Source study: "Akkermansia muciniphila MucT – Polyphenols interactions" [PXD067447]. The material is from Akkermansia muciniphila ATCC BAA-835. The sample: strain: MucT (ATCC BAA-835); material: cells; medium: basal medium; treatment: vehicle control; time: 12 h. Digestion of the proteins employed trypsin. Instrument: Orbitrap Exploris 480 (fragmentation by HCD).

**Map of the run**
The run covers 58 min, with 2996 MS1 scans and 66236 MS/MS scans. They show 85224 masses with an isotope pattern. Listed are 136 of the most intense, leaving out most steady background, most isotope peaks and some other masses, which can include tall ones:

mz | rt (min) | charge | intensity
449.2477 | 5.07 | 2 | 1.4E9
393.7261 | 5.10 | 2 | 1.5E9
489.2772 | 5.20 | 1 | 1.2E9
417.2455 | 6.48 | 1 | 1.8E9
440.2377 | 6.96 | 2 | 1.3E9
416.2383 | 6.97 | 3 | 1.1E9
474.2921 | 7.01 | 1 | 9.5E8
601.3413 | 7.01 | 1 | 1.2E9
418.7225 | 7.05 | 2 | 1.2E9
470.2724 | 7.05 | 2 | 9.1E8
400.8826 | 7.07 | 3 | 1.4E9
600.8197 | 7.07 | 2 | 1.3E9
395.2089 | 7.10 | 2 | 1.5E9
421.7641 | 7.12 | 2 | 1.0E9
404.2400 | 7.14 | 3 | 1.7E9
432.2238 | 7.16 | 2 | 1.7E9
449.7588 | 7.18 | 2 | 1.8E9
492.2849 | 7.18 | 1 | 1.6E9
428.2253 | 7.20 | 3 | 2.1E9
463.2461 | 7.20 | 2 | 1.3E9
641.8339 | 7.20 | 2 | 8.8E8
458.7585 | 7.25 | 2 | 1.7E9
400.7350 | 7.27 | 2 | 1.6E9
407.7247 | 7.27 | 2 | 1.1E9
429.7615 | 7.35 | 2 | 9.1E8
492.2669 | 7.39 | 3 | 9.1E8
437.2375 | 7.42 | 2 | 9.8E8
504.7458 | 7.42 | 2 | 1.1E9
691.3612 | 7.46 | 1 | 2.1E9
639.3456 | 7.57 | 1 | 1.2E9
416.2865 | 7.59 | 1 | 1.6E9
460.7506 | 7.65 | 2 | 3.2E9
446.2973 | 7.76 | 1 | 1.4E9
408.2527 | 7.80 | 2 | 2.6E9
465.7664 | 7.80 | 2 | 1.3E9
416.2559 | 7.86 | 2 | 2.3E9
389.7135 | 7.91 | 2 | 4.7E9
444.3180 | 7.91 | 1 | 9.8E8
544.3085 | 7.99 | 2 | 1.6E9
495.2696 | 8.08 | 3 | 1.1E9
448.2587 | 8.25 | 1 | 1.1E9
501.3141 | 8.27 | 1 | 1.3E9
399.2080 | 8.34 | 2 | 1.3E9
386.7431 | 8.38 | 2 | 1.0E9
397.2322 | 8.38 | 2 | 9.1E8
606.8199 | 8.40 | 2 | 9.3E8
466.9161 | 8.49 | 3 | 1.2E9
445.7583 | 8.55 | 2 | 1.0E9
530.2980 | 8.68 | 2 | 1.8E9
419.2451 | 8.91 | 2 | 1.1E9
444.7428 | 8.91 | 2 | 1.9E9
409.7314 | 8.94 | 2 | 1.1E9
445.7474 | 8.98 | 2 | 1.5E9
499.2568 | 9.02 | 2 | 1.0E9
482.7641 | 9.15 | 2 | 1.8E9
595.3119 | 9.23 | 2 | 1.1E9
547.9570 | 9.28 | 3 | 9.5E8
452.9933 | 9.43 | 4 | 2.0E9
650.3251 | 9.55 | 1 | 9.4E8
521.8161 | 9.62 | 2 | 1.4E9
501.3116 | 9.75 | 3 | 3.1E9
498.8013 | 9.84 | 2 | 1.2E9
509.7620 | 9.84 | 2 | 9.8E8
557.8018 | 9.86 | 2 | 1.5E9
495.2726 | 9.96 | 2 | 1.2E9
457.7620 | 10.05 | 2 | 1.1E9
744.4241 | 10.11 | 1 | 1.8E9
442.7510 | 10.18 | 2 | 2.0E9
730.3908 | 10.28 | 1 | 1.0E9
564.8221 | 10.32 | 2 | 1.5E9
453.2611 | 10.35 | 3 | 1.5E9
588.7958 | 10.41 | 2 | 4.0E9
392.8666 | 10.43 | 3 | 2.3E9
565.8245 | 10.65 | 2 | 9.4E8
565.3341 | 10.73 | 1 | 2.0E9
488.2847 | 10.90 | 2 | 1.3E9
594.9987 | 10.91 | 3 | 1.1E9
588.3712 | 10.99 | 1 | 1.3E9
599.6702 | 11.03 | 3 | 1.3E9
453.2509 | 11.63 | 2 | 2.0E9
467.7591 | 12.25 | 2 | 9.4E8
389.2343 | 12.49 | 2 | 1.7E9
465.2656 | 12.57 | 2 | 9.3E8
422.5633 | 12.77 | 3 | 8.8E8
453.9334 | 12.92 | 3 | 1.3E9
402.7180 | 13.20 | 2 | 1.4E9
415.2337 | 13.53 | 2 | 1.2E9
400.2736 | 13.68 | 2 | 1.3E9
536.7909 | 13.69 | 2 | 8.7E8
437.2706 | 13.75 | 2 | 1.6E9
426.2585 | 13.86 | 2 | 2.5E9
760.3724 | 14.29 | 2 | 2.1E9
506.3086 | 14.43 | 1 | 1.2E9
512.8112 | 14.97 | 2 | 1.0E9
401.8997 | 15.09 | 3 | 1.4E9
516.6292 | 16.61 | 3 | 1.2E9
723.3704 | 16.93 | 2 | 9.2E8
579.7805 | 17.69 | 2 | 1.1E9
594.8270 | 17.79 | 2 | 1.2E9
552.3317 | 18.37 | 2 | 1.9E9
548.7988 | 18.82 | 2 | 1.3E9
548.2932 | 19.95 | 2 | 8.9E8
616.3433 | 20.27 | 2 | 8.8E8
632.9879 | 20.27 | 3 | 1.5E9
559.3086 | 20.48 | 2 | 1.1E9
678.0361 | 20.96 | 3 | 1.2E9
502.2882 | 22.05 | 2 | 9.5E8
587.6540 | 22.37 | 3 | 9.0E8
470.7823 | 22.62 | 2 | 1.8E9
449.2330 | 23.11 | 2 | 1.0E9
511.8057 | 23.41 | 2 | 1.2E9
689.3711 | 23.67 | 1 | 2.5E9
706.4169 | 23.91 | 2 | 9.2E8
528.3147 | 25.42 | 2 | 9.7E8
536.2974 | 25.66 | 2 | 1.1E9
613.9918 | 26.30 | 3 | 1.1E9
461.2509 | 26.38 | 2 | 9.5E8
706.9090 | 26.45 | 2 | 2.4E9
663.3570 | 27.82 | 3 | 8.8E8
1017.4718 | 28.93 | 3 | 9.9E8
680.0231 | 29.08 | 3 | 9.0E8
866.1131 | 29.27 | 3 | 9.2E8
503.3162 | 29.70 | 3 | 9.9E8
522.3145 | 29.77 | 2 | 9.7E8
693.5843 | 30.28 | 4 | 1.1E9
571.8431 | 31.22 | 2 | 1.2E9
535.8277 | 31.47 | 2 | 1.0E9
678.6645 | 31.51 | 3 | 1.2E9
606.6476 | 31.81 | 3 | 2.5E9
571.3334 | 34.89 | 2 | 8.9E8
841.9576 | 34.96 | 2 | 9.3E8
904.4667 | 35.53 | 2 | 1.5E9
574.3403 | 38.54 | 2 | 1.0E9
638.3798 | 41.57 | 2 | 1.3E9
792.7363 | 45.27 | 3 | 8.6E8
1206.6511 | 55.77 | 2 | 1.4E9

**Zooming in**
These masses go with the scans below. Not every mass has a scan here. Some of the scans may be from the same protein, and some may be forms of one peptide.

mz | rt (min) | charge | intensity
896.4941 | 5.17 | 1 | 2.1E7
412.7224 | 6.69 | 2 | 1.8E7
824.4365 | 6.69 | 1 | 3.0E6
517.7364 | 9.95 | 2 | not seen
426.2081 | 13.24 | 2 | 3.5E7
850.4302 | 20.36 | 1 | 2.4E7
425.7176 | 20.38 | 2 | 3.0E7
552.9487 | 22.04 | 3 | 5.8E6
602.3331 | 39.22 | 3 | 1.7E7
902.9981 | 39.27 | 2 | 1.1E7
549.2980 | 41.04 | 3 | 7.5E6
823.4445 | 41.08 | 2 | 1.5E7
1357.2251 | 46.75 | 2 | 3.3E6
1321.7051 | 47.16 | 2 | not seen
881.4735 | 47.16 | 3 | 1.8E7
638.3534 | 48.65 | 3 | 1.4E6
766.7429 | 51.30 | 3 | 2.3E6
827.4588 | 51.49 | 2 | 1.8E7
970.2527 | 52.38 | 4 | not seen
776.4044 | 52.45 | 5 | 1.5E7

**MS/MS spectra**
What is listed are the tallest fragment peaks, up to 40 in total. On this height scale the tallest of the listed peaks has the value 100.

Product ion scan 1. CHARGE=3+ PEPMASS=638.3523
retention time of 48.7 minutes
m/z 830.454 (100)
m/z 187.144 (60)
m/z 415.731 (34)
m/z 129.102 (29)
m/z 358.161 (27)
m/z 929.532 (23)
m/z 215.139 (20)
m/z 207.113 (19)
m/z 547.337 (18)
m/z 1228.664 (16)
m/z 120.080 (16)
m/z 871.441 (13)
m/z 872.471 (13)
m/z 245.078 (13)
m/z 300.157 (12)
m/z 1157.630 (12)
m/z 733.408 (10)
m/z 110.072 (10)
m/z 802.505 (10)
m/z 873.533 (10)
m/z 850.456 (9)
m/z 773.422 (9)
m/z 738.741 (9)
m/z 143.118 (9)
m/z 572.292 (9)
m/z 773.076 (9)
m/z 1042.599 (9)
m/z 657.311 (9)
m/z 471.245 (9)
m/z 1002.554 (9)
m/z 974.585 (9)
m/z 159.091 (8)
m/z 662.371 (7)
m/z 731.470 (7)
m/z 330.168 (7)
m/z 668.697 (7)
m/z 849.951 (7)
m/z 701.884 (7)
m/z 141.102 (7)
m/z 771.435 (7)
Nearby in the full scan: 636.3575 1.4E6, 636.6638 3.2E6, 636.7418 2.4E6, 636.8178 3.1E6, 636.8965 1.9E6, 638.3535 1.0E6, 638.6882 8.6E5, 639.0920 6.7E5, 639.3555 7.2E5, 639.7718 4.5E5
ID: TLDELIADIVPADIRMK, 99%
Protein: Glycine dehydrogenase (decarboxylating) (gcvP, B2UNH4)
Ion assignments: 129.10 y1-H2O; 187.14 a2; 215.14 b2; 245.08 int DE; 300.16 int IAD; 330.17 b3; 358.16 int LDE; 415.73 y7++; 471.25 int LDEL; 547.34 y4; 572.29 b5; 662.37 y5; 733.41 y6; 830.45 y7; 849.95 y15++; 850.46 y15++ 13C; 871.44 b8; 929.53 y8; 1042.60 y9; 1157.63 y10; 1228.66 y11

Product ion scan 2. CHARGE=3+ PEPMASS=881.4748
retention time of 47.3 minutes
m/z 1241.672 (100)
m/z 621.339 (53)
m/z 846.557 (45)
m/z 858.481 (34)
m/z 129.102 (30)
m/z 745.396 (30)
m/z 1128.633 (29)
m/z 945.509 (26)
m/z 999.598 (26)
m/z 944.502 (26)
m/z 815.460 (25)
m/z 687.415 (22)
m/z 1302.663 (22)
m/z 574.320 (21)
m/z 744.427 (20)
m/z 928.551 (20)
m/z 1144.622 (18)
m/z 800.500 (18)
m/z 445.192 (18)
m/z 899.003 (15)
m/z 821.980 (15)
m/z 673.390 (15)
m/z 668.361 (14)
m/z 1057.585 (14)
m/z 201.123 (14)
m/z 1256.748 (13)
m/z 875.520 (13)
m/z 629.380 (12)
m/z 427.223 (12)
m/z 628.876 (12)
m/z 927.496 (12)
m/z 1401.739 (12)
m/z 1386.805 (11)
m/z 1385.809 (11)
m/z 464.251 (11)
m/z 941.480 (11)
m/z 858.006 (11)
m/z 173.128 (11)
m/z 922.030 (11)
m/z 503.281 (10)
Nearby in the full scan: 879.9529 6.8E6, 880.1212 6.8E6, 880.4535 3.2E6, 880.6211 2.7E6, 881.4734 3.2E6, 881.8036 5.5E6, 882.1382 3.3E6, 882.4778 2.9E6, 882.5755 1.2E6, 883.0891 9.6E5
ID: ICKEATVISIEDVPSLEAAVAELNK, 99%
Protein: Malonyl CoA-acyl carrier protein transacylase (Amuc_1507, B2UL55)
Ion assignments: 129.10 y1-H2O; 173.13 int TV-CO; 201.12 int TV; 445.19 int SIED; 464.25 b9-H2O++; 503.28 y4; 574.32 y5; 621.34 y12++; 673.39 y6; 744.43 y7; 745.40 b7; 815.46 y8; 858.48 b8; 927.50 b9-H2O; 941.48 b18-NH3++; 944.50 y9; 945.51 b9; 1057.59 y10; 1144.62 y11; 1241.67 y12; 1302.66 b12; 1401.74 b13

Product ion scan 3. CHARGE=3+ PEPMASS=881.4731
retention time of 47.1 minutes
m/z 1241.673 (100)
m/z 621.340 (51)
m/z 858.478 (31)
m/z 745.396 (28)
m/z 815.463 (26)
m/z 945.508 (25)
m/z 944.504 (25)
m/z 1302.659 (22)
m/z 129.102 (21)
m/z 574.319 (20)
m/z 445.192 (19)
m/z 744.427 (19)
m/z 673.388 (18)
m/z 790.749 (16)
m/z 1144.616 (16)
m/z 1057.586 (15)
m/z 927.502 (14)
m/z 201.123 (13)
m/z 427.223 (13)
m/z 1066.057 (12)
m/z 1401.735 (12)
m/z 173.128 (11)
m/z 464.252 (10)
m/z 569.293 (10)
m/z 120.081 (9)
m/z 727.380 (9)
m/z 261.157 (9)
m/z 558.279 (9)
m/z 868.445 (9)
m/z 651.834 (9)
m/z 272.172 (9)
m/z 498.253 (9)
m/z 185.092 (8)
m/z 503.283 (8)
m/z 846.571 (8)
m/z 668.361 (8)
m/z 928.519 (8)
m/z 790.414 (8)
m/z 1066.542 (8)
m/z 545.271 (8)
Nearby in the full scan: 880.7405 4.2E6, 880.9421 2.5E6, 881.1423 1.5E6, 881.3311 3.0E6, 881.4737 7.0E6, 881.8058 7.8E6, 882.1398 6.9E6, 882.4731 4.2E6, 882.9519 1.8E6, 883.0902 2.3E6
The same precursor as scan 2 and at about the same time. Shared peaks include that scan's y6, y7, y8, y9, y10, y11, y12 and y12++.
ID: ICKEATVISIEDVPSLEAAVAELNK, 99%
Protein: Malonyl CoA-acyl carrier protein transacylase (Amuc_1507, B2UL55)
Ion assignments: 129.10 y1-H2O; 173.13 int TV-CO; 185.09 int PS; 201.12 int TV; 261.16 y2; 445.19 int SIED; 464.25 b9-H2O++; 498.25 int PSLEA; 503.28 y4; 545.27 b5; 569.29 int PSLEAA; 574.32 y5; 621.34 y12++; 651.83 b12++; 673.39 y6; 727.38 b7-H2O; 744.43 y7; 745.40 b7; 815.46 y8; 858.48 b8; 927.50 b9-H2O; 944.50 y9; 945.51 b9; 1057.59 y10; 1144.62 y11; 1241.67 y12; 1302.66 b12; 1401.74 b13

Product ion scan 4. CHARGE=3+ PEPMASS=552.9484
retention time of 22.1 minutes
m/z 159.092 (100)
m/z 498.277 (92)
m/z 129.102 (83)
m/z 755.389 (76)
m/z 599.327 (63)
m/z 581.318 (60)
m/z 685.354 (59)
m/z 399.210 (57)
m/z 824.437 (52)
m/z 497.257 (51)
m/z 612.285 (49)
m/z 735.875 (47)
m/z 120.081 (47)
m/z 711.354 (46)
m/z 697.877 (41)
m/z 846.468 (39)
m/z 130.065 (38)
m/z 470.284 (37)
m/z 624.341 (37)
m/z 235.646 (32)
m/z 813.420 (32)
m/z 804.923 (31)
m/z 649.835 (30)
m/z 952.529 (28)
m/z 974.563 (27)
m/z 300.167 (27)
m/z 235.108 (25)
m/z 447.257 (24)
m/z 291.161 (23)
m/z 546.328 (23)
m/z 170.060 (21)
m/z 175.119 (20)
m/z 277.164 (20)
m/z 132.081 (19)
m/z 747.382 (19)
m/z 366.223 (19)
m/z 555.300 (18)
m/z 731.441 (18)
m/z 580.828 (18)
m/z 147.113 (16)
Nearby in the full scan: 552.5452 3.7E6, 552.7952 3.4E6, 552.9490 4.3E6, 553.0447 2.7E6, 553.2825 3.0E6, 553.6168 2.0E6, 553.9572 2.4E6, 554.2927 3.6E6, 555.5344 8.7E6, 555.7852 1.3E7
ID: WTASMQKLVDQGHR, 99%
Protein: Malonyl CoA-acyl carrier protein transacylase (Amuc_1507, B2UL55)
Ion assignments: 159.09 imm. W; 175.12 y1; 497.26 y4; 612.29 y5; 649.84 y11++; 685.35 y12++; 711.35 y6; 735.88 y13++; 824.44 y7; 952.53 y8
Probably mixed in: ARGNVTVDFSWKDGKVSNVK, 4+, precursor 552.55. Ions: 147.11 y1; 399.21 b4; 447.26 y4; 498.28 b5; 546.33 y5; 599.33 b6; 731.44 y7; 813.42 b8; 846.47 y8; 974.56 y9

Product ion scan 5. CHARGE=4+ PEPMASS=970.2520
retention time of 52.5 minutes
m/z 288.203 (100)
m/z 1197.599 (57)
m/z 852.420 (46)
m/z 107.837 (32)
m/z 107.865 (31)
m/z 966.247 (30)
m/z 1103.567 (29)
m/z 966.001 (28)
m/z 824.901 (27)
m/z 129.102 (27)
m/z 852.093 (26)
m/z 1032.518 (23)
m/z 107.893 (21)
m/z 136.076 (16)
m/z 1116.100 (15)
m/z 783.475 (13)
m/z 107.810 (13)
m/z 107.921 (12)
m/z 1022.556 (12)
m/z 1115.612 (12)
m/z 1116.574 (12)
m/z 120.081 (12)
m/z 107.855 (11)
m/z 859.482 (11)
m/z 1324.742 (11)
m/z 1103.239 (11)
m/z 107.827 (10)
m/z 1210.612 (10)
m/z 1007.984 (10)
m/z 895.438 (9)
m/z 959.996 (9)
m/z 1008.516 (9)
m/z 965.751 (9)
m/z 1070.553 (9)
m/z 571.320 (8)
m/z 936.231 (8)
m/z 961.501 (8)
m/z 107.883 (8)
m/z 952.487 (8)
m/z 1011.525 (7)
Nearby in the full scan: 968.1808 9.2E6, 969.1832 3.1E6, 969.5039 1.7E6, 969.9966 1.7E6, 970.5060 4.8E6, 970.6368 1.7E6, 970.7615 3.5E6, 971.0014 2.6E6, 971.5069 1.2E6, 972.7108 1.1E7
ID: HIGPQGEERREMLDSLGYRTLDELIADIVPADIR, 60%
Protein: Glycine dehydrogenase (decarboxylating) (gcvP, B2UNH4), if the peptide is right
Ion assignments: 136.08 imm. Y; 288.20 y2; 571.32 y5; 783.48 y7; 824.90 b14++; 852.09 b22+++; 852.42 b22+++ 13C; 965.75 p-H2O++++; 966.00 p-NH3++++; 966.25 p-NH3++++ 13C; 1032.52 b27+++; 1103.24 b29+++; 1103.57 b29+++ 13C; 1115.61 y20++; 1197.60 b32+++; 1324.74 y12

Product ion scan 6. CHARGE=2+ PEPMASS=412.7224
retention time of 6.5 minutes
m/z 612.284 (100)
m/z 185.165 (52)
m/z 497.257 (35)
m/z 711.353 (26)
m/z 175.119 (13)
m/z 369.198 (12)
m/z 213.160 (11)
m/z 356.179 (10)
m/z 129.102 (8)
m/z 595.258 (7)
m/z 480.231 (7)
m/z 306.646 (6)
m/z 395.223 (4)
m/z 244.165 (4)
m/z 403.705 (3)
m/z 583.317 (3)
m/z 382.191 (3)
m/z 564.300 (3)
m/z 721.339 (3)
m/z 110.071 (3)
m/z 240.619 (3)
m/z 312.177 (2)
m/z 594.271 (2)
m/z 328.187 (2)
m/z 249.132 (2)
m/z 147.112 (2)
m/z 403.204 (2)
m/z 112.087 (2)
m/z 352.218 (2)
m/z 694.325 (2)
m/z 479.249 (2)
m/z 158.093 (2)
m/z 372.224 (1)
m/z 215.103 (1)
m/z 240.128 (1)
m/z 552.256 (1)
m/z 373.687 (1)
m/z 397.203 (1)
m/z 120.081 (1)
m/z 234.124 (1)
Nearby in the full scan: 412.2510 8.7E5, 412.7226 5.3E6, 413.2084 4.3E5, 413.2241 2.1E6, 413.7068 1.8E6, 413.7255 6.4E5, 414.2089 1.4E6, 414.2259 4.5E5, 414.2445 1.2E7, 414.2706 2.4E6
Compared with scan 4, this peptide measures about 832.39 Da lighter. The peaks in common include that scan's y1, y4, y5 and y6.
ID: LVDQGHR, 99%
Protein: Malonyl CoA-acyl carrier protein transacylase (Amuc_1507, B2UL55)
Ion assignments: 110.07 imm. H; 112.09 imm. R-NH3; 158.09 y1-NH3; 175.12 y1; 185.17 a2; 213.16 b2; 215.10 int VD; 240.62 y4-NH3++; 249.13 y4++; 306.65 y5++; 312.18 y2; 328.19 b3; 356.18 y6++; 369.20 y3; 479.25 y4-H2O; 480.23 y4-NH3; 497.26 y4; 594.27 y5-H2O; 595.26 y5-NH3; 612.28 y5; 694.33 y6-NH3; 711.35 y6

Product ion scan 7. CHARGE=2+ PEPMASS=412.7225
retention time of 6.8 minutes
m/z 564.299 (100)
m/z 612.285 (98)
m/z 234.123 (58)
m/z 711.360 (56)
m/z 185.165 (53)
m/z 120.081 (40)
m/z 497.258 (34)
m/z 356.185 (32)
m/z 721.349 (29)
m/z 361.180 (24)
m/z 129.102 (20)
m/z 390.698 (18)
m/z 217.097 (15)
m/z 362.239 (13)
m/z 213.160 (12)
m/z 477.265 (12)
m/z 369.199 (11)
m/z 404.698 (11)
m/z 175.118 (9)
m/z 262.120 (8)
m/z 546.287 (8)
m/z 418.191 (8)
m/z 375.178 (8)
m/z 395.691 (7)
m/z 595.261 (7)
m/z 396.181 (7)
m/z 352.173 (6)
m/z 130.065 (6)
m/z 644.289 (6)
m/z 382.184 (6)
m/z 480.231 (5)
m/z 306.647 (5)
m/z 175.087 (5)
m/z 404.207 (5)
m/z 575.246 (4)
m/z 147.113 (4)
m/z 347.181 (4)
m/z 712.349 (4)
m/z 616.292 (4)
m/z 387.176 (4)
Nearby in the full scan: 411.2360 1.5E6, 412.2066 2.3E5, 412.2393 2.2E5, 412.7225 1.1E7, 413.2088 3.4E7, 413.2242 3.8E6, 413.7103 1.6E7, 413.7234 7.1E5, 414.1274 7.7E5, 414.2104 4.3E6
The same precursor as scan 6 and at about the same time. Shared peaks include that scan's b2, y1, y3, y4, y5, y5++ and y6.
ID: LVDQGHR, 99%
Protein: Malonyl CoA-acyl carrier protein transacylase (Amuc_1507, B2UL55)
Ion assignments: 175.12 y1; 185.17 a2; 213.16 b2; 306.65 y5++; 352.17 y3-NH3; 369.20 y3; 404.21 p-NH3++; 480.23 y4-NH3; 497.26 y4; 595.26 y5-NH3; 612.29 y5; 711.36 y6

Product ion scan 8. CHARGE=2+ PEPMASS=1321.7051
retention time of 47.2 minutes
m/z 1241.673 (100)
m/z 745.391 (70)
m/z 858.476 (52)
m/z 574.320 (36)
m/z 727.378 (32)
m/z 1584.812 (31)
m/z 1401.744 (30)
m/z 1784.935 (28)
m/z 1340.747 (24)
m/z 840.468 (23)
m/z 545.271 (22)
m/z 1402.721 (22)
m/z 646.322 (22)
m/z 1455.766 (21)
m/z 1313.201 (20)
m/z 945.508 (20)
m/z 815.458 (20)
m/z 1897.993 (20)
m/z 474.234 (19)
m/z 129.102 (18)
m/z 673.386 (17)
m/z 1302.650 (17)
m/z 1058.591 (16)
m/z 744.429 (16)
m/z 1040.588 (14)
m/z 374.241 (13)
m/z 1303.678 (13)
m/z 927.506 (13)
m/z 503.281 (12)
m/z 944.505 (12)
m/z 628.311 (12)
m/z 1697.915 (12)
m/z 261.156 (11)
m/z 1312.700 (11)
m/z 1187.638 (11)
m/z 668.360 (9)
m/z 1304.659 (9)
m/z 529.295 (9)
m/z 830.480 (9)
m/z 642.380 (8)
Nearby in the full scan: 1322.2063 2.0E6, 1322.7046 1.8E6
Same neutral mass as scan 3, at another charge and at about the same time. Recurring here: scan 3's y2, y4, y5, y6, y7, y8, y9 and y12.
ID: ICKEATVISIEDVPSLEAAVAELNK, 99%
Protein: Malonyl CoA-acyl carrier protein transacylase (Amuc_1507, B2UL55)
Ion assignments: 129.10 y1-H2O; 261.16 y2; 374.24 y3; 474.23 b4; 503.28 y4; 545.27 b5; 574.32 y5; 628.31 b6-H2O; 646.32 b6; 673.39 y6; 727.38 b7-H2O; 744.43 y7; 745.39 b7; 815.46 y8; 830.48 a8; 840.47 b8-H2O; 858.48 b8; 927.51 b9-H2O; 944.51 y9; 945.51 b9; 1040.59 b10-H2O; 1058.59 b10; 1187.64 b11; 1241.67 y12; 1302.65 b12; 1312.70 p-H2O++; 1313.20 p-NH3++; 1340.75 y13; 1401.74 b13; 1455.77 y14; 1584.81 y15; 1697.92 y16; 1784.94 y17; 1897.99 y18

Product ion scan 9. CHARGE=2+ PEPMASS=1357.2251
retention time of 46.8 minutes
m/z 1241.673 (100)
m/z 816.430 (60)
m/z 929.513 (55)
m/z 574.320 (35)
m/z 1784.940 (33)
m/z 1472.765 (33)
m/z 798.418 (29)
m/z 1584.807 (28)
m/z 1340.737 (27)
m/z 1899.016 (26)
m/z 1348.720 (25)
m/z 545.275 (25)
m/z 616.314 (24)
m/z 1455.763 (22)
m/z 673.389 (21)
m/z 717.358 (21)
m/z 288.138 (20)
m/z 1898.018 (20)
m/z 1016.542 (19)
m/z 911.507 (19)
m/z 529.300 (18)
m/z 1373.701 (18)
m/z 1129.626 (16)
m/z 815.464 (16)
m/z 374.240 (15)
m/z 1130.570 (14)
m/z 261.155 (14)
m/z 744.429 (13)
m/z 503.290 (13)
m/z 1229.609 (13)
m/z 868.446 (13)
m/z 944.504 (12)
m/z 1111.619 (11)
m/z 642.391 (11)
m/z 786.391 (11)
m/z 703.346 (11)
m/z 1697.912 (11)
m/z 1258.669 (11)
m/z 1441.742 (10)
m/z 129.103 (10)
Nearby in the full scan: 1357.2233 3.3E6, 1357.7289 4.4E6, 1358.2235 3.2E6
Relative to scan 2, this peptide measures about 71.03 Da heavier. Recurring here: scan 2's y4, y5, y6, y7, y8, y9 and y12. Shifted by that mass: scan 2's b7 to 816.43, b8 to 929.51, b9 to 1016.54, b12 to 1373.70, b13 to 1472.77.
ID: IC(pam)KEATVISIEDVPSLEAAVAELNK, 75%
Protein: Malonyl CoA-acyl carrier protein transacylase (Amuc_1507, B2UL55), if the peptide is right
Ion assignments: 129.10 y1-H2O; 261.16 y2; 288.14 b2; 374.24 y3; 503.29 y4; 545.28 b4; 574.32 y5; 616.31 b5; 673.39 y6; 717.36 b6; 744.43 y7; 798.42 b7-H2O; 815.46 y8; 816.43 b7; 911.51 b8-H2O; 929.51 b8; 944.50 y9; 1016.54 b9; 1111.62 b10-H2O; 1129.63 b10; 1241.67 y12; 1258.67 b11; 1340.74 y13; 1348.72 p-NH3++; 1373.70 b12; 1455.76 y14; 1472.77 b13; 1584.81 y15; 1697.91 y16; 1784.94 y17; 1898.02 y18; 1899.02 y18 13C

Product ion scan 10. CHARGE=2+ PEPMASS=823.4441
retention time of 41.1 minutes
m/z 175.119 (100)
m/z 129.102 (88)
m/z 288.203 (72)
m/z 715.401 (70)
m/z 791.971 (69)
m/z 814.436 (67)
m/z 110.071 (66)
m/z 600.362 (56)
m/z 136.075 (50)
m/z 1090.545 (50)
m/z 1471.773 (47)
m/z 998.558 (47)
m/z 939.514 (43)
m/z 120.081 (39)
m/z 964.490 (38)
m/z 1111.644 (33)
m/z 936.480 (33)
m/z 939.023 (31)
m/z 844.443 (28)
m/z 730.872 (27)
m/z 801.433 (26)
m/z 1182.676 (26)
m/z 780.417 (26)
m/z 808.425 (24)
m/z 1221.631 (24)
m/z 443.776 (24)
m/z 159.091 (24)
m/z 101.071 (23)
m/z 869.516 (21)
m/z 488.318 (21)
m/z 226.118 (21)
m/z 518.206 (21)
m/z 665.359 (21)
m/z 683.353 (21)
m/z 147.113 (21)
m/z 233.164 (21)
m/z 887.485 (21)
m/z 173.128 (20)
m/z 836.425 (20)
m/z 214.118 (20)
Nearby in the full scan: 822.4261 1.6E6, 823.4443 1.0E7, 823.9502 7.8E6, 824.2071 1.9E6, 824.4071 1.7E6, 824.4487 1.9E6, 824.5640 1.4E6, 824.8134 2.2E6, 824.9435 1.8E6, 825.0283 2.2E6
ID: SETEALEELRSILR, 99%
Protein: Glycine dehydrogenase (decarboxylating) (gcvP, B2UNH4)
Ion assignments: 175.12 y1; 288.20 y2; 443.78 y7++; 488.32 y4; 518.21 b5; 600.36 y10++; 715.40 y12++; 814.44 p-H2O++; 869.52 y7-NH3; 998.56 y8-NH3; 1111.64 y9-NH3; 1182.68 y10-NH3; 1471.77 b13

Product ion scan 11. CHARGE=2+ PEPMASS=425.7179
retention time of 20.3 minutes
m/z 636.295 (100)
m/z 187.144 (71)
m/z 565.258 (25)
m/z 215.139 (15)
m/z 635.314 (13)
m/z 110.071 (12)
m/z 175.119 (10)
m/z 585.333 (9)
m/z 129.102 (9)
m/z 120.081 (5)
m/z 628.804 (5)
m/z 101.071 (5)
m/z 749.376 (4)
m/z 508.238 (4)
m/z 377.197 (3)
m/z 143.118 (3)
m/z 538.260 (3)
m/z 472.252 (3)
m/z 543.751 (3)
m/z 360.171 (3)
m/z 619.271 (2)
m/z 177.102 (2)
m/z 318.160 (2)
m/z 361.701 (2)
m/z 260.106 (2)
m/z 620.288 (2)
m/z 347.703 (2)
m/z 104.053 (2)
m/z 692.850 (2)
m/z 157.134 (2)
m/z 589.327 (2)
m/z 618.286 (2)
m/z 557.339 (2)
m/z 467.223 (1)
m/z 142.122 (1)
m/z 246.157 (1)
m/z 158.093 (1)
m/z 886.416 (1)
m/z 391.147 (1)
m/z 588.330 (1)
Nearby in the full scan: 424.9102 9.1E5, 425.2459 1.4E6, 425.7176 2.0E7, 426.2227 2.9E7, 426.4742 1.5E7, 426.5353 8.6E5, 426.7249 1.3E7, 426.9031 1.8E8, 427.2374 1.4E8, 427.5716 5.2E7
ID: TLAGMMAR, 99%
Protein: Malonyl CoA-acyl carrier protein transacylase (Amuc_1507, B2UL55)
Ion assignments: 104.05 imm. M; 158.09 y1-NH3; 175.12 y1; 187.14 a2; 215.14 b2; 246.16 y2; 260.11 int AGM; 360.17 y3-NH3; 377.20 y3; 391.15 int AGMM; 508.24 y4; 565.26 y5; 619.27 y6-NH3; 636.30 y6; 749.38 y7
Probably mixed in: LGFKGLAENHPAYER, 4+, precursor 426.22. Ions: 467.22 y3; 538.26 y4; 635.31 y5; 886.42 y7

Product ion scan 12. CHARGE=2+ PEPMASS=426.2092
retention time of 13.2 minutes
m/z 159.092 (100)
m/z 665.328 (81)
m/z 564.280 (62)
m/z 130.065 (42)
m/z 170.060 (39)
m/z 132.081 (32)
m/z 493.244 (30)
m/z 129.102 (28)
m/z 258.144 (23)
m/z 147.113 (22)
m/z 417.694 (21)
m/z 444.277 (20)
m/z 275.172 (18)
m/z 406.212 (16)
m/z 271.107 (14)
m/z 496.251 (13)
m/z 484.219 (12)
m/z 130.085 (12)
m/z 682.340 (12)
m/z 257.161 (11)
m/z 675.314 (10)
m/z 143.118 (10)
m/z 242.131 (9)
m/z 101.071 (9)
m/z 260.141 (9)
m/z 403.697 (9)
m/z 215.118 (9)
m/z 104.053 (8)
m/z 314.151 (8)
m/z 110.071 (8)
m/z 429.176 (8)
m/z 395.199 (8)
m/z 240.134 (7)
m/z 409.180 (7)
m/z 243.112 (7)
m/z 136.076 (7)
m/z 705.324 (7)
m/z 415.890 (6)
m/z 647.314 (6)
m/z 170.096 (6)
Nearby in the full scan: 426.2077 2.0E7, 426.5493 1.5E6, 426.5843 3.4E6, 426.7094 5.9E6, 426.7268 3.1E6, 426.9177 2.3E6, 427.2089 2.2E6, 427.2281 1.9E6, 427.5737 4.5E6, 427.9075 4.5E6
ID: WTASMQK, 99%
Protein: Malonyl CoA-acyl carrier protein transacylase (Amuc_1507, B2UL55)
Ion assignments: 101.07 imm. Q; 104.05 imm. M; 129.10 y1-H2O; 130.09 y1-NH3; 147.11 y1; 159.09 imm. W; 257.16 y2-H2O; 258.14 y2-NH3; 260.14 a2; 275.17 y2; 406.21 y3; 417.69 p-NH3++; 493.24 y4; 564.28 y5; 647.31 y6-H2O; 665.33 y6

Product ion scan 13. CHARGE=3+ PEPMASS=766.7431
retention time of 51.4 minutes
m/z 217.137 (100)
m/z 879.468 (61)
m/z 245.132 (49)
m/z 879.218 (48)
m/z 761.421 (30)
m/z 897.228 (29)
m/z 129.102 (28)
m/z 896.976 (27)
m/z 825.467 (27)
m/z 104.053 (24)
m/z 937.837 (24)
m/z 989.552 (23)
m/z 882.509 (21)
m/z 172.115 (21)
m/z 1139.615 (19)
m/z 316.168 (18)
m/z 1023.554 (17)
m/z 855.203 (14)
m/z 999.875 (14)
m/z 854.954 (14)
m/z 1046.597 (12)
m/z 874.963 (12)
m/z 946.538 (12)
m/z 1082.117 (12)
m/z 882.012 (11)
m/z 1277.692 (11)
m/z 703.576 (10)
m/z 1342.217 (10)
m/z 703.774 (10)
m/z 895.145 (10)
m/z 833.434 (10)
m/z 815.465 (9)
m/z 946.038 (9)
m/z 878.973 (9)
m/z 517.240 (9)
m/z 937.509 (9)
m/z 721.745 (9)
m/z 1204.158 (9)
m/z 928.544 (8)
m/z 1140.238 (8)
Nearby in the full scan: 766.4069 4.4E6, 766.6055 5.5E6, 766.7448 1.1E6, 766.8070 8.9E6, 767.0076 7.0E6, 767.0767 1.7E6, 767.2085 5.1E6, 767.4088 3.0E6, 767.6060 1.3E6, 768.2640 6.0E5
ID: EATVISIEDVPSLEAAVAELNK, 60%
Protein: Malonyl CoA-acyl carrier protein transacylase (Amuc_1507, B2UL55), if the peptide is right
Ion assignments: 129.10 y1-H2O; 815.47 y8

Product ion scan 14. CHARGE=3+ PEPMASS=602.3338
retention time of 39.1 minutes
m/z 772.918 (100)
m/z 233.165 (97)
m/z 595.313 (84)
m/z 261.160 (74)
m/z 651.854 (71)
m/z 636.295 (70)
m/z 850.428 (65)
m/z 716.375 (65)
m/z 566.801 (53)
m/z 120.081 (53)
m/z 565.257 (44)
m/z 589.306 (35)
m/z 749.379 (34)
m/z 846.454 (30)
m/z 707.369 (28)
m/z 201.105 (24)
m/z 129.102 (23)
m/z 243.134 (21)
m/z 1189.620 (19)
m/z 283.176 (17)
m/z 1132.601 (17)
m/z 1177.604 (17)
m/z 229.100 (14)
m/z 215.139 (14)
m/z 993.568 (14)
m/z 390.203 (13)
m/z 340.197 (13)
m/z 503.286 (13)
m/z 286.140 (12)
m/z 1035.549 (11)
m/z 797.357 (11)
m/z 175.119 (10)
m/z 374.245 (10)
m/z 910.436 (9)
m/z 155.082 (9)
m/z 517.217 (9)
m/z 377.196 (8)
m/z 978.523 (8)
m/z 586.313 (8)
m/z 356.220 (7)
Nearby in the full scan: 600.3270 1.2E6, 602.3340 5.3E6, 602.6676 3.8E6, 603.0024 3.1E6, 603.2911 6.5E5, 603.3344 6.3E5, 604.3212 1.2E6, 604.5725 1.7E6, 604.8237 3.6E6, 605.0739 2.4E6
Compared with scan 11, the neutral mass is about 954.56 Da heavier. Shared peaks include scan 11's y1, y3, y5, y6 and y7.
ID: LFIELGPGKTLAGMMAR, 99%
Protein: Malonyl CoA-acyl carrier protein transacylase (Amuc_1507, B2UL55)
Ion assignments: 120.08 imm. F; 155.08 int GP; 175.12 y1; 215.14 int TL; 233.17 a2; 243.13 int IE; 261.16 b2; 283.18 int PGK; 340.20 int GPGK; 356.22 int IEL; 374.25 b3; 377.20 y3; 390.20 int FIE; 503.29 b4; 565.26 y5; 566.80 y11++; 586.31 y12-H2O++; 595.31 y12++; 636.30 y6; 651.85 y13++; 707.37 y14-H2O++; 716.38 y14++; 749.38 y7; 772.92 y15++; 846.45 y16++; 850.43 y8; 978.52 y9; 1035.55 y10; 1132.60 y11; 1189.62 y12

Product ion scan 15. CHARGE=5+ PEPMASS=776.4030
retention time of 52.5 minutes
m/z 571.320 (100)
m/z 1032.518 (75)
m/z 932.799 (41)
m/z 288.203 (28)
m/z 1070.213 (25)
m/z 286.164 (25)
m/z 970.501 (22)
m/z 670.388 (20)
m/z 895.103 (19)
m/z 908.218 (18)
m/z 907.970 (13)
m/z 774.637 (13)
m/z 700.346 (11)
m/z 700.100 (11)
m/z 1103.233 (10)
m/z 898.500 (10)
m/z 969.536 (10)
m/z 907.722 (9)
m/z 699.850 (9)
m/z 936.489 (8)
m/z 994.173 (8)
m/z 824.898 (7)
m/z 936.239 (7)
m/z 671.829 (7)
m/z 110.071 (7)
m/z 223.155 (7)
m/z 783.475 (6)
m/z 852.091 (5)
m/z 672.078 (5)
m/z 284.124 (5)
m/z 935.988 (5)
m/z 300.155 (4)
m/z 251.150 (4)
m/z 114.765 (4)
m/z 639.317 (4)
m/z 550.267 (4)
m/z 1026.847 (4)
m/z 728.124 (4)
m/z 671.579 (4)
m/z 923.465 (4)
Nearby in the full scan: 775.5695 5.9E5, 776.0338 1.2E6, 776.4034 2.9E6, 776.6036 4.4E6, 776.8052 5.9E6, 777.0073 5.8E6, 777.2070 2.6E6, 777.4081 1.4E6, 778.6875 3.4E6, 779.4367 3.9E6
ID: HIGPQGEERREMLDSLGYRTLDELIADIVPADIR, 90%
Protein: Glycine dehydrogenase (decarboxylating) (gcvP, B2UNH4)
Ion assignments: 110.07 imm. H; 223.16 a2; 251.15 b2; 284.12 int PAD; 286.16 y5++; 288.20 y2; 300.16 int IAD; 550.27 b14+++; 571.32 y5; 670.39 y6; 783.48 y7; 824.90 b14++; 852.09 b22+++; 895.10 b23+++; 898.50 y8; 932.80 b24+++; 969.54 y9; 970.50 b25+++; 994.17 b26+++; 1032.52 b27+++; 1070.21 b28+++; 1103.23 b29+++

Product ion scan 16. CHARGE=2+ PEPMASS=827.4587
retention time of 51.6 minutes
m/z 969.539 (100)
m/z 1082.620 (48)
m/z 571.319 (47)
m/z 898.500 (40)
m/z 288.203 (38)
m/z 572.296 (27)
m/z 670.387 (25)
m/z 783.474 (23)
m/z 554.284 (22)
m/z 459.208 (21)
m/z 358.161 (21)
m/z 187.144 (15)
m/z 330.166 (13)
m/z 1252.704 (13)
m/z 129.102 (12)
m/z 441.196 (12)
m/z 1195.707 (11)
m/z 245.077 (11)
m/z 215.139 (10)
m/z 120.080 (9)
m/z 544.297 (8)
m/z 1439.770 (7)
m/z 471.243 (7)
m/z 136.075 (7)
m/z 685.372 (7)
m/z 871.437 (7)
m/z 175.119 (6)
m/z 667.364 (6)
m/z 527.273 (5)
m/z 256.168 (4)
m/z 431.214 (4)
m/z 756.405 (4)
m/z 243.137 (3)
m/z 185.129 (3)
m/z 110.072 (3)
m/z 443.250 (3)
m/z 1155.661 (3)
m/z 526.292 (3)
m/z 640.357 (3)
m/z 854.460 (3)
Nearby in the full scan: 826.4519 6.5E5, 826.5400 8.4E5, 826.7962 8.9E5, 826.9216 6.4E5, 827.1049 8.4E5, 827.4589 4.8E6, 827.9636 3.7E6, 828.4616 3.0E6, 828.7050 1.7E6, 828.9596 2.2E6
Relative to scan 1, this peptide measures about 259.13 Da lighter. The peaks in common include scan 1's b2, b3, b5 and b8. Moved by the same mass: scan 1's y4 to 288.20 (y2 here), y7 to 571.32 (y5 here), y8 to 670.39 (y6 here), y9 to 783.47 (y7 here), y10 to 898.50 (y8 here).
ID: TLDELIADIVPADIR, 99%
Protein: Glycine dehydrogenase (decarboxylating) (gcvP, B2UNH4)
Ion assignments: 175.12 y1; 185.13 int IA; 187.14 a2; 215.14 b2; 245.08 int DE; 288.20 y2; 330.17 b3; 358.16 int LDE; 431.21 a4; 441.20 b4-H2O; 459.21 b4; 471.24 int LDEL; 544.30 a5; 554.28 b5-H2O; 571.32 y5; 572.30 b5; 667.36 b6-H2O; 670.39 y6; 685.37 b6; 756.41 b7; 783.47 y7; 871.44 b8; 898.50 y8; 969.54 y9; 1082.62 y10; 1195.71 y11; 1439.77 y13

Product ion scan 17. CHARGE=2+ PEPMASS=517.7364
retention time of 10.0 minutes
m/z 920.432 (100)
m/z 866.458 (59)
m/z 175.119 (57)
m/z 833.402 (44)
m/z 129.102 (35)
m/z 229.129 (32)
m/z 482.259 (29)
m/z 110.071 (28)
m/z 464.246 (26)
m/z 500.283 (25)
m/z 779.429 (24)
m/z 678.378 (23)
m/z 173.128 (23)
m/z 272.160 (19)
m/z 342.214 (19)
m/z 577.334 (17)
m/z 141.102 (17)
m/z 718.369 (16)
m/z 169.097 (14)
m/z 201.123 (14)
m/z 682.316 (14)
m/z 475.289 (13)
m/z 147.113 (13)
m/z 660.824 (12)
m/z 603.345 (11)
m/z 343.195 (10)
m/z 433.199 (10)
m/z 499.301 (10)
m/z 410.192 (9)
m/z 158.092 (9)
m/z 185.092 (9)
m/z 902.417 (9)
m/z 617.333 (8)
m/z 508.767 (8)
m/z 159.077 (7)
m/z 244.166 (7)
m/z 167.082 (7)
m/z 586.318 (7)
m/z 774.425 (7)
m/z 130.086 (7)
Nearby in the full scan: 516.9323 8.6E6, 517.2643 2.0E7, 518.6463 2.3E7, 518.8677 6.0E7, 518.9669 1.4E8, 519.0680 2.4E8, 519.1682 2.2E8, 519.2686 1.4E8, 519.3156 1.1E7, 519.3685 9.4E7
ID: NTHSDFASR, 98%
Protein: Glycine dehydrogenase (decarboxylating) (gcvP, B2UNH4)
Ion assignments: 110.07 imm. H; 158.09 y1-NH3; 175.12 y1; 410.19 y7++; 682.32 y6; 902.42 y8-H2O; 920.43 y8
Probably mixed in: APSTTITTSR, 2+, precursor 517.78. Ions: 169.10 b2; 464.25 y4; 577.33 y5; 678.38 y6; 779.43 y7; 866.46 y8

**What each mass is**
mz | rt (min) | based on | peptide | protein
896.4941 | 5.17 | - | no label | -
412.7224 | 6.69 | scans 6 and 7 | LVDQGHR | Malonyl CoA-acyl carrier protein transacylase (B2UL55)
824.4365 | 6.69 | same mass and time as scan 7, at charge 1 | LVDQGHR | Malonyl CoA-acyl carrier protein transacylase (B2UL55)
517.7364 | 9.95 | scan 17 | NTHSDFASR | gcvP
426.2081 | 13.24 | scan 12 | WTASMQK | Malonyl CoA-acyl carrier protein transacylase (B2UL55)
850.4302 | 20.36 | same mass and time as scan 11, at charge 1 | TLAGMMAR | Malonyl CoA-acyl carrier protein transacylase (B2UL55)
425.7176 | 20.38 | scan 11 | TLAGMMAR | Malonyl CoA-acyl carrier protein transacylase (B2UL55)
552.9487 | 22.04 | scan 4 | WTASMQKLVDQGHR | Malonyl CoA-acyl carrier protein transacylase (B2UL55)
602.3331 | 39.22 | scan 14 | LFIELGPGKTLAGMMAR | Malonyl CoA-acyl carrier protein transacylase (B2UL55)
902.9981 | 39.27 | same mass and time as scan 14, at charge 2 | LFIELGPGKTLAGMMAR | Malonyl CoA-acyl carrier protein transacylase (B2UL55)
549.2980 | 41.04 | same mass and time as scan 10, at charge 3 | SETEALEELRSILR | gcvP
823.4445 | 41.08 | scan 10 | SETEALEELRSILR | gcvP
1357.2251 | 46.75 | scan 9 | IC(pam)KEATVISIEDVPSLEAAVAELNK (uncertain) | Malonyl CoA-acyl carrier protein transacylase (B2UL55), if the peptide is right
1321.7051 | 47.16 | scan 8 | ICKEATVISIEDVPSLEAAVAELNK | Malonyl CoA-acyl carrier protein transacylase (B2UL55)
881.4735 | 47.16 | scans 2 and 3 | ICKEATVISIEDVPSLEAAVAELNK | Malonyl CoA-acyl carrier protein transacylase (B2UL55)
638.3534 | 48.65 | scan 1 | TLDELIADIVPADIRMK | gcvP
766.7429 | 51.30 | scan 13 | EATVISIEDVPSLEAAVAELNK (uncertain) | Malonyl CoA-acyl carrier protein transacylase (B2UL55), if the peptide is right
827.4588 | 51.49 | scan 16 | TLDELIADIVPADIR | gcvP
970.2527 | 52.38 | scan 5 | HIGPQGEERREMLDSLGYRTLDELIADIVPADIR (uncertain) | gcvP, if the peptide is right
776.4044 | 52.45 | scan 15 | HIGPQGEERREMLDSLGYRTLDELIADIVPADIR | gcvP

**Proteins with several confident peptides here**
- Scans 1, 10, 15, 16 and 17: 5 peptides of Glycine dehydrogenase (decarboxylating) (gcvP, B2UNH4). These scans cover residues 2-46 and 56-69 of its 948 residues. Scan 5 may belong here too.
- Scans 2, 3, 4, 6, 7, 8, 11, 12 and 14: 6 peptides of Malonyl CoA-acyl carrier protein transacylase (Amuc_1507, B2UL55). These scans cover residues 253-308 of its 308 residues. Scans 9 and 13 may belong here too.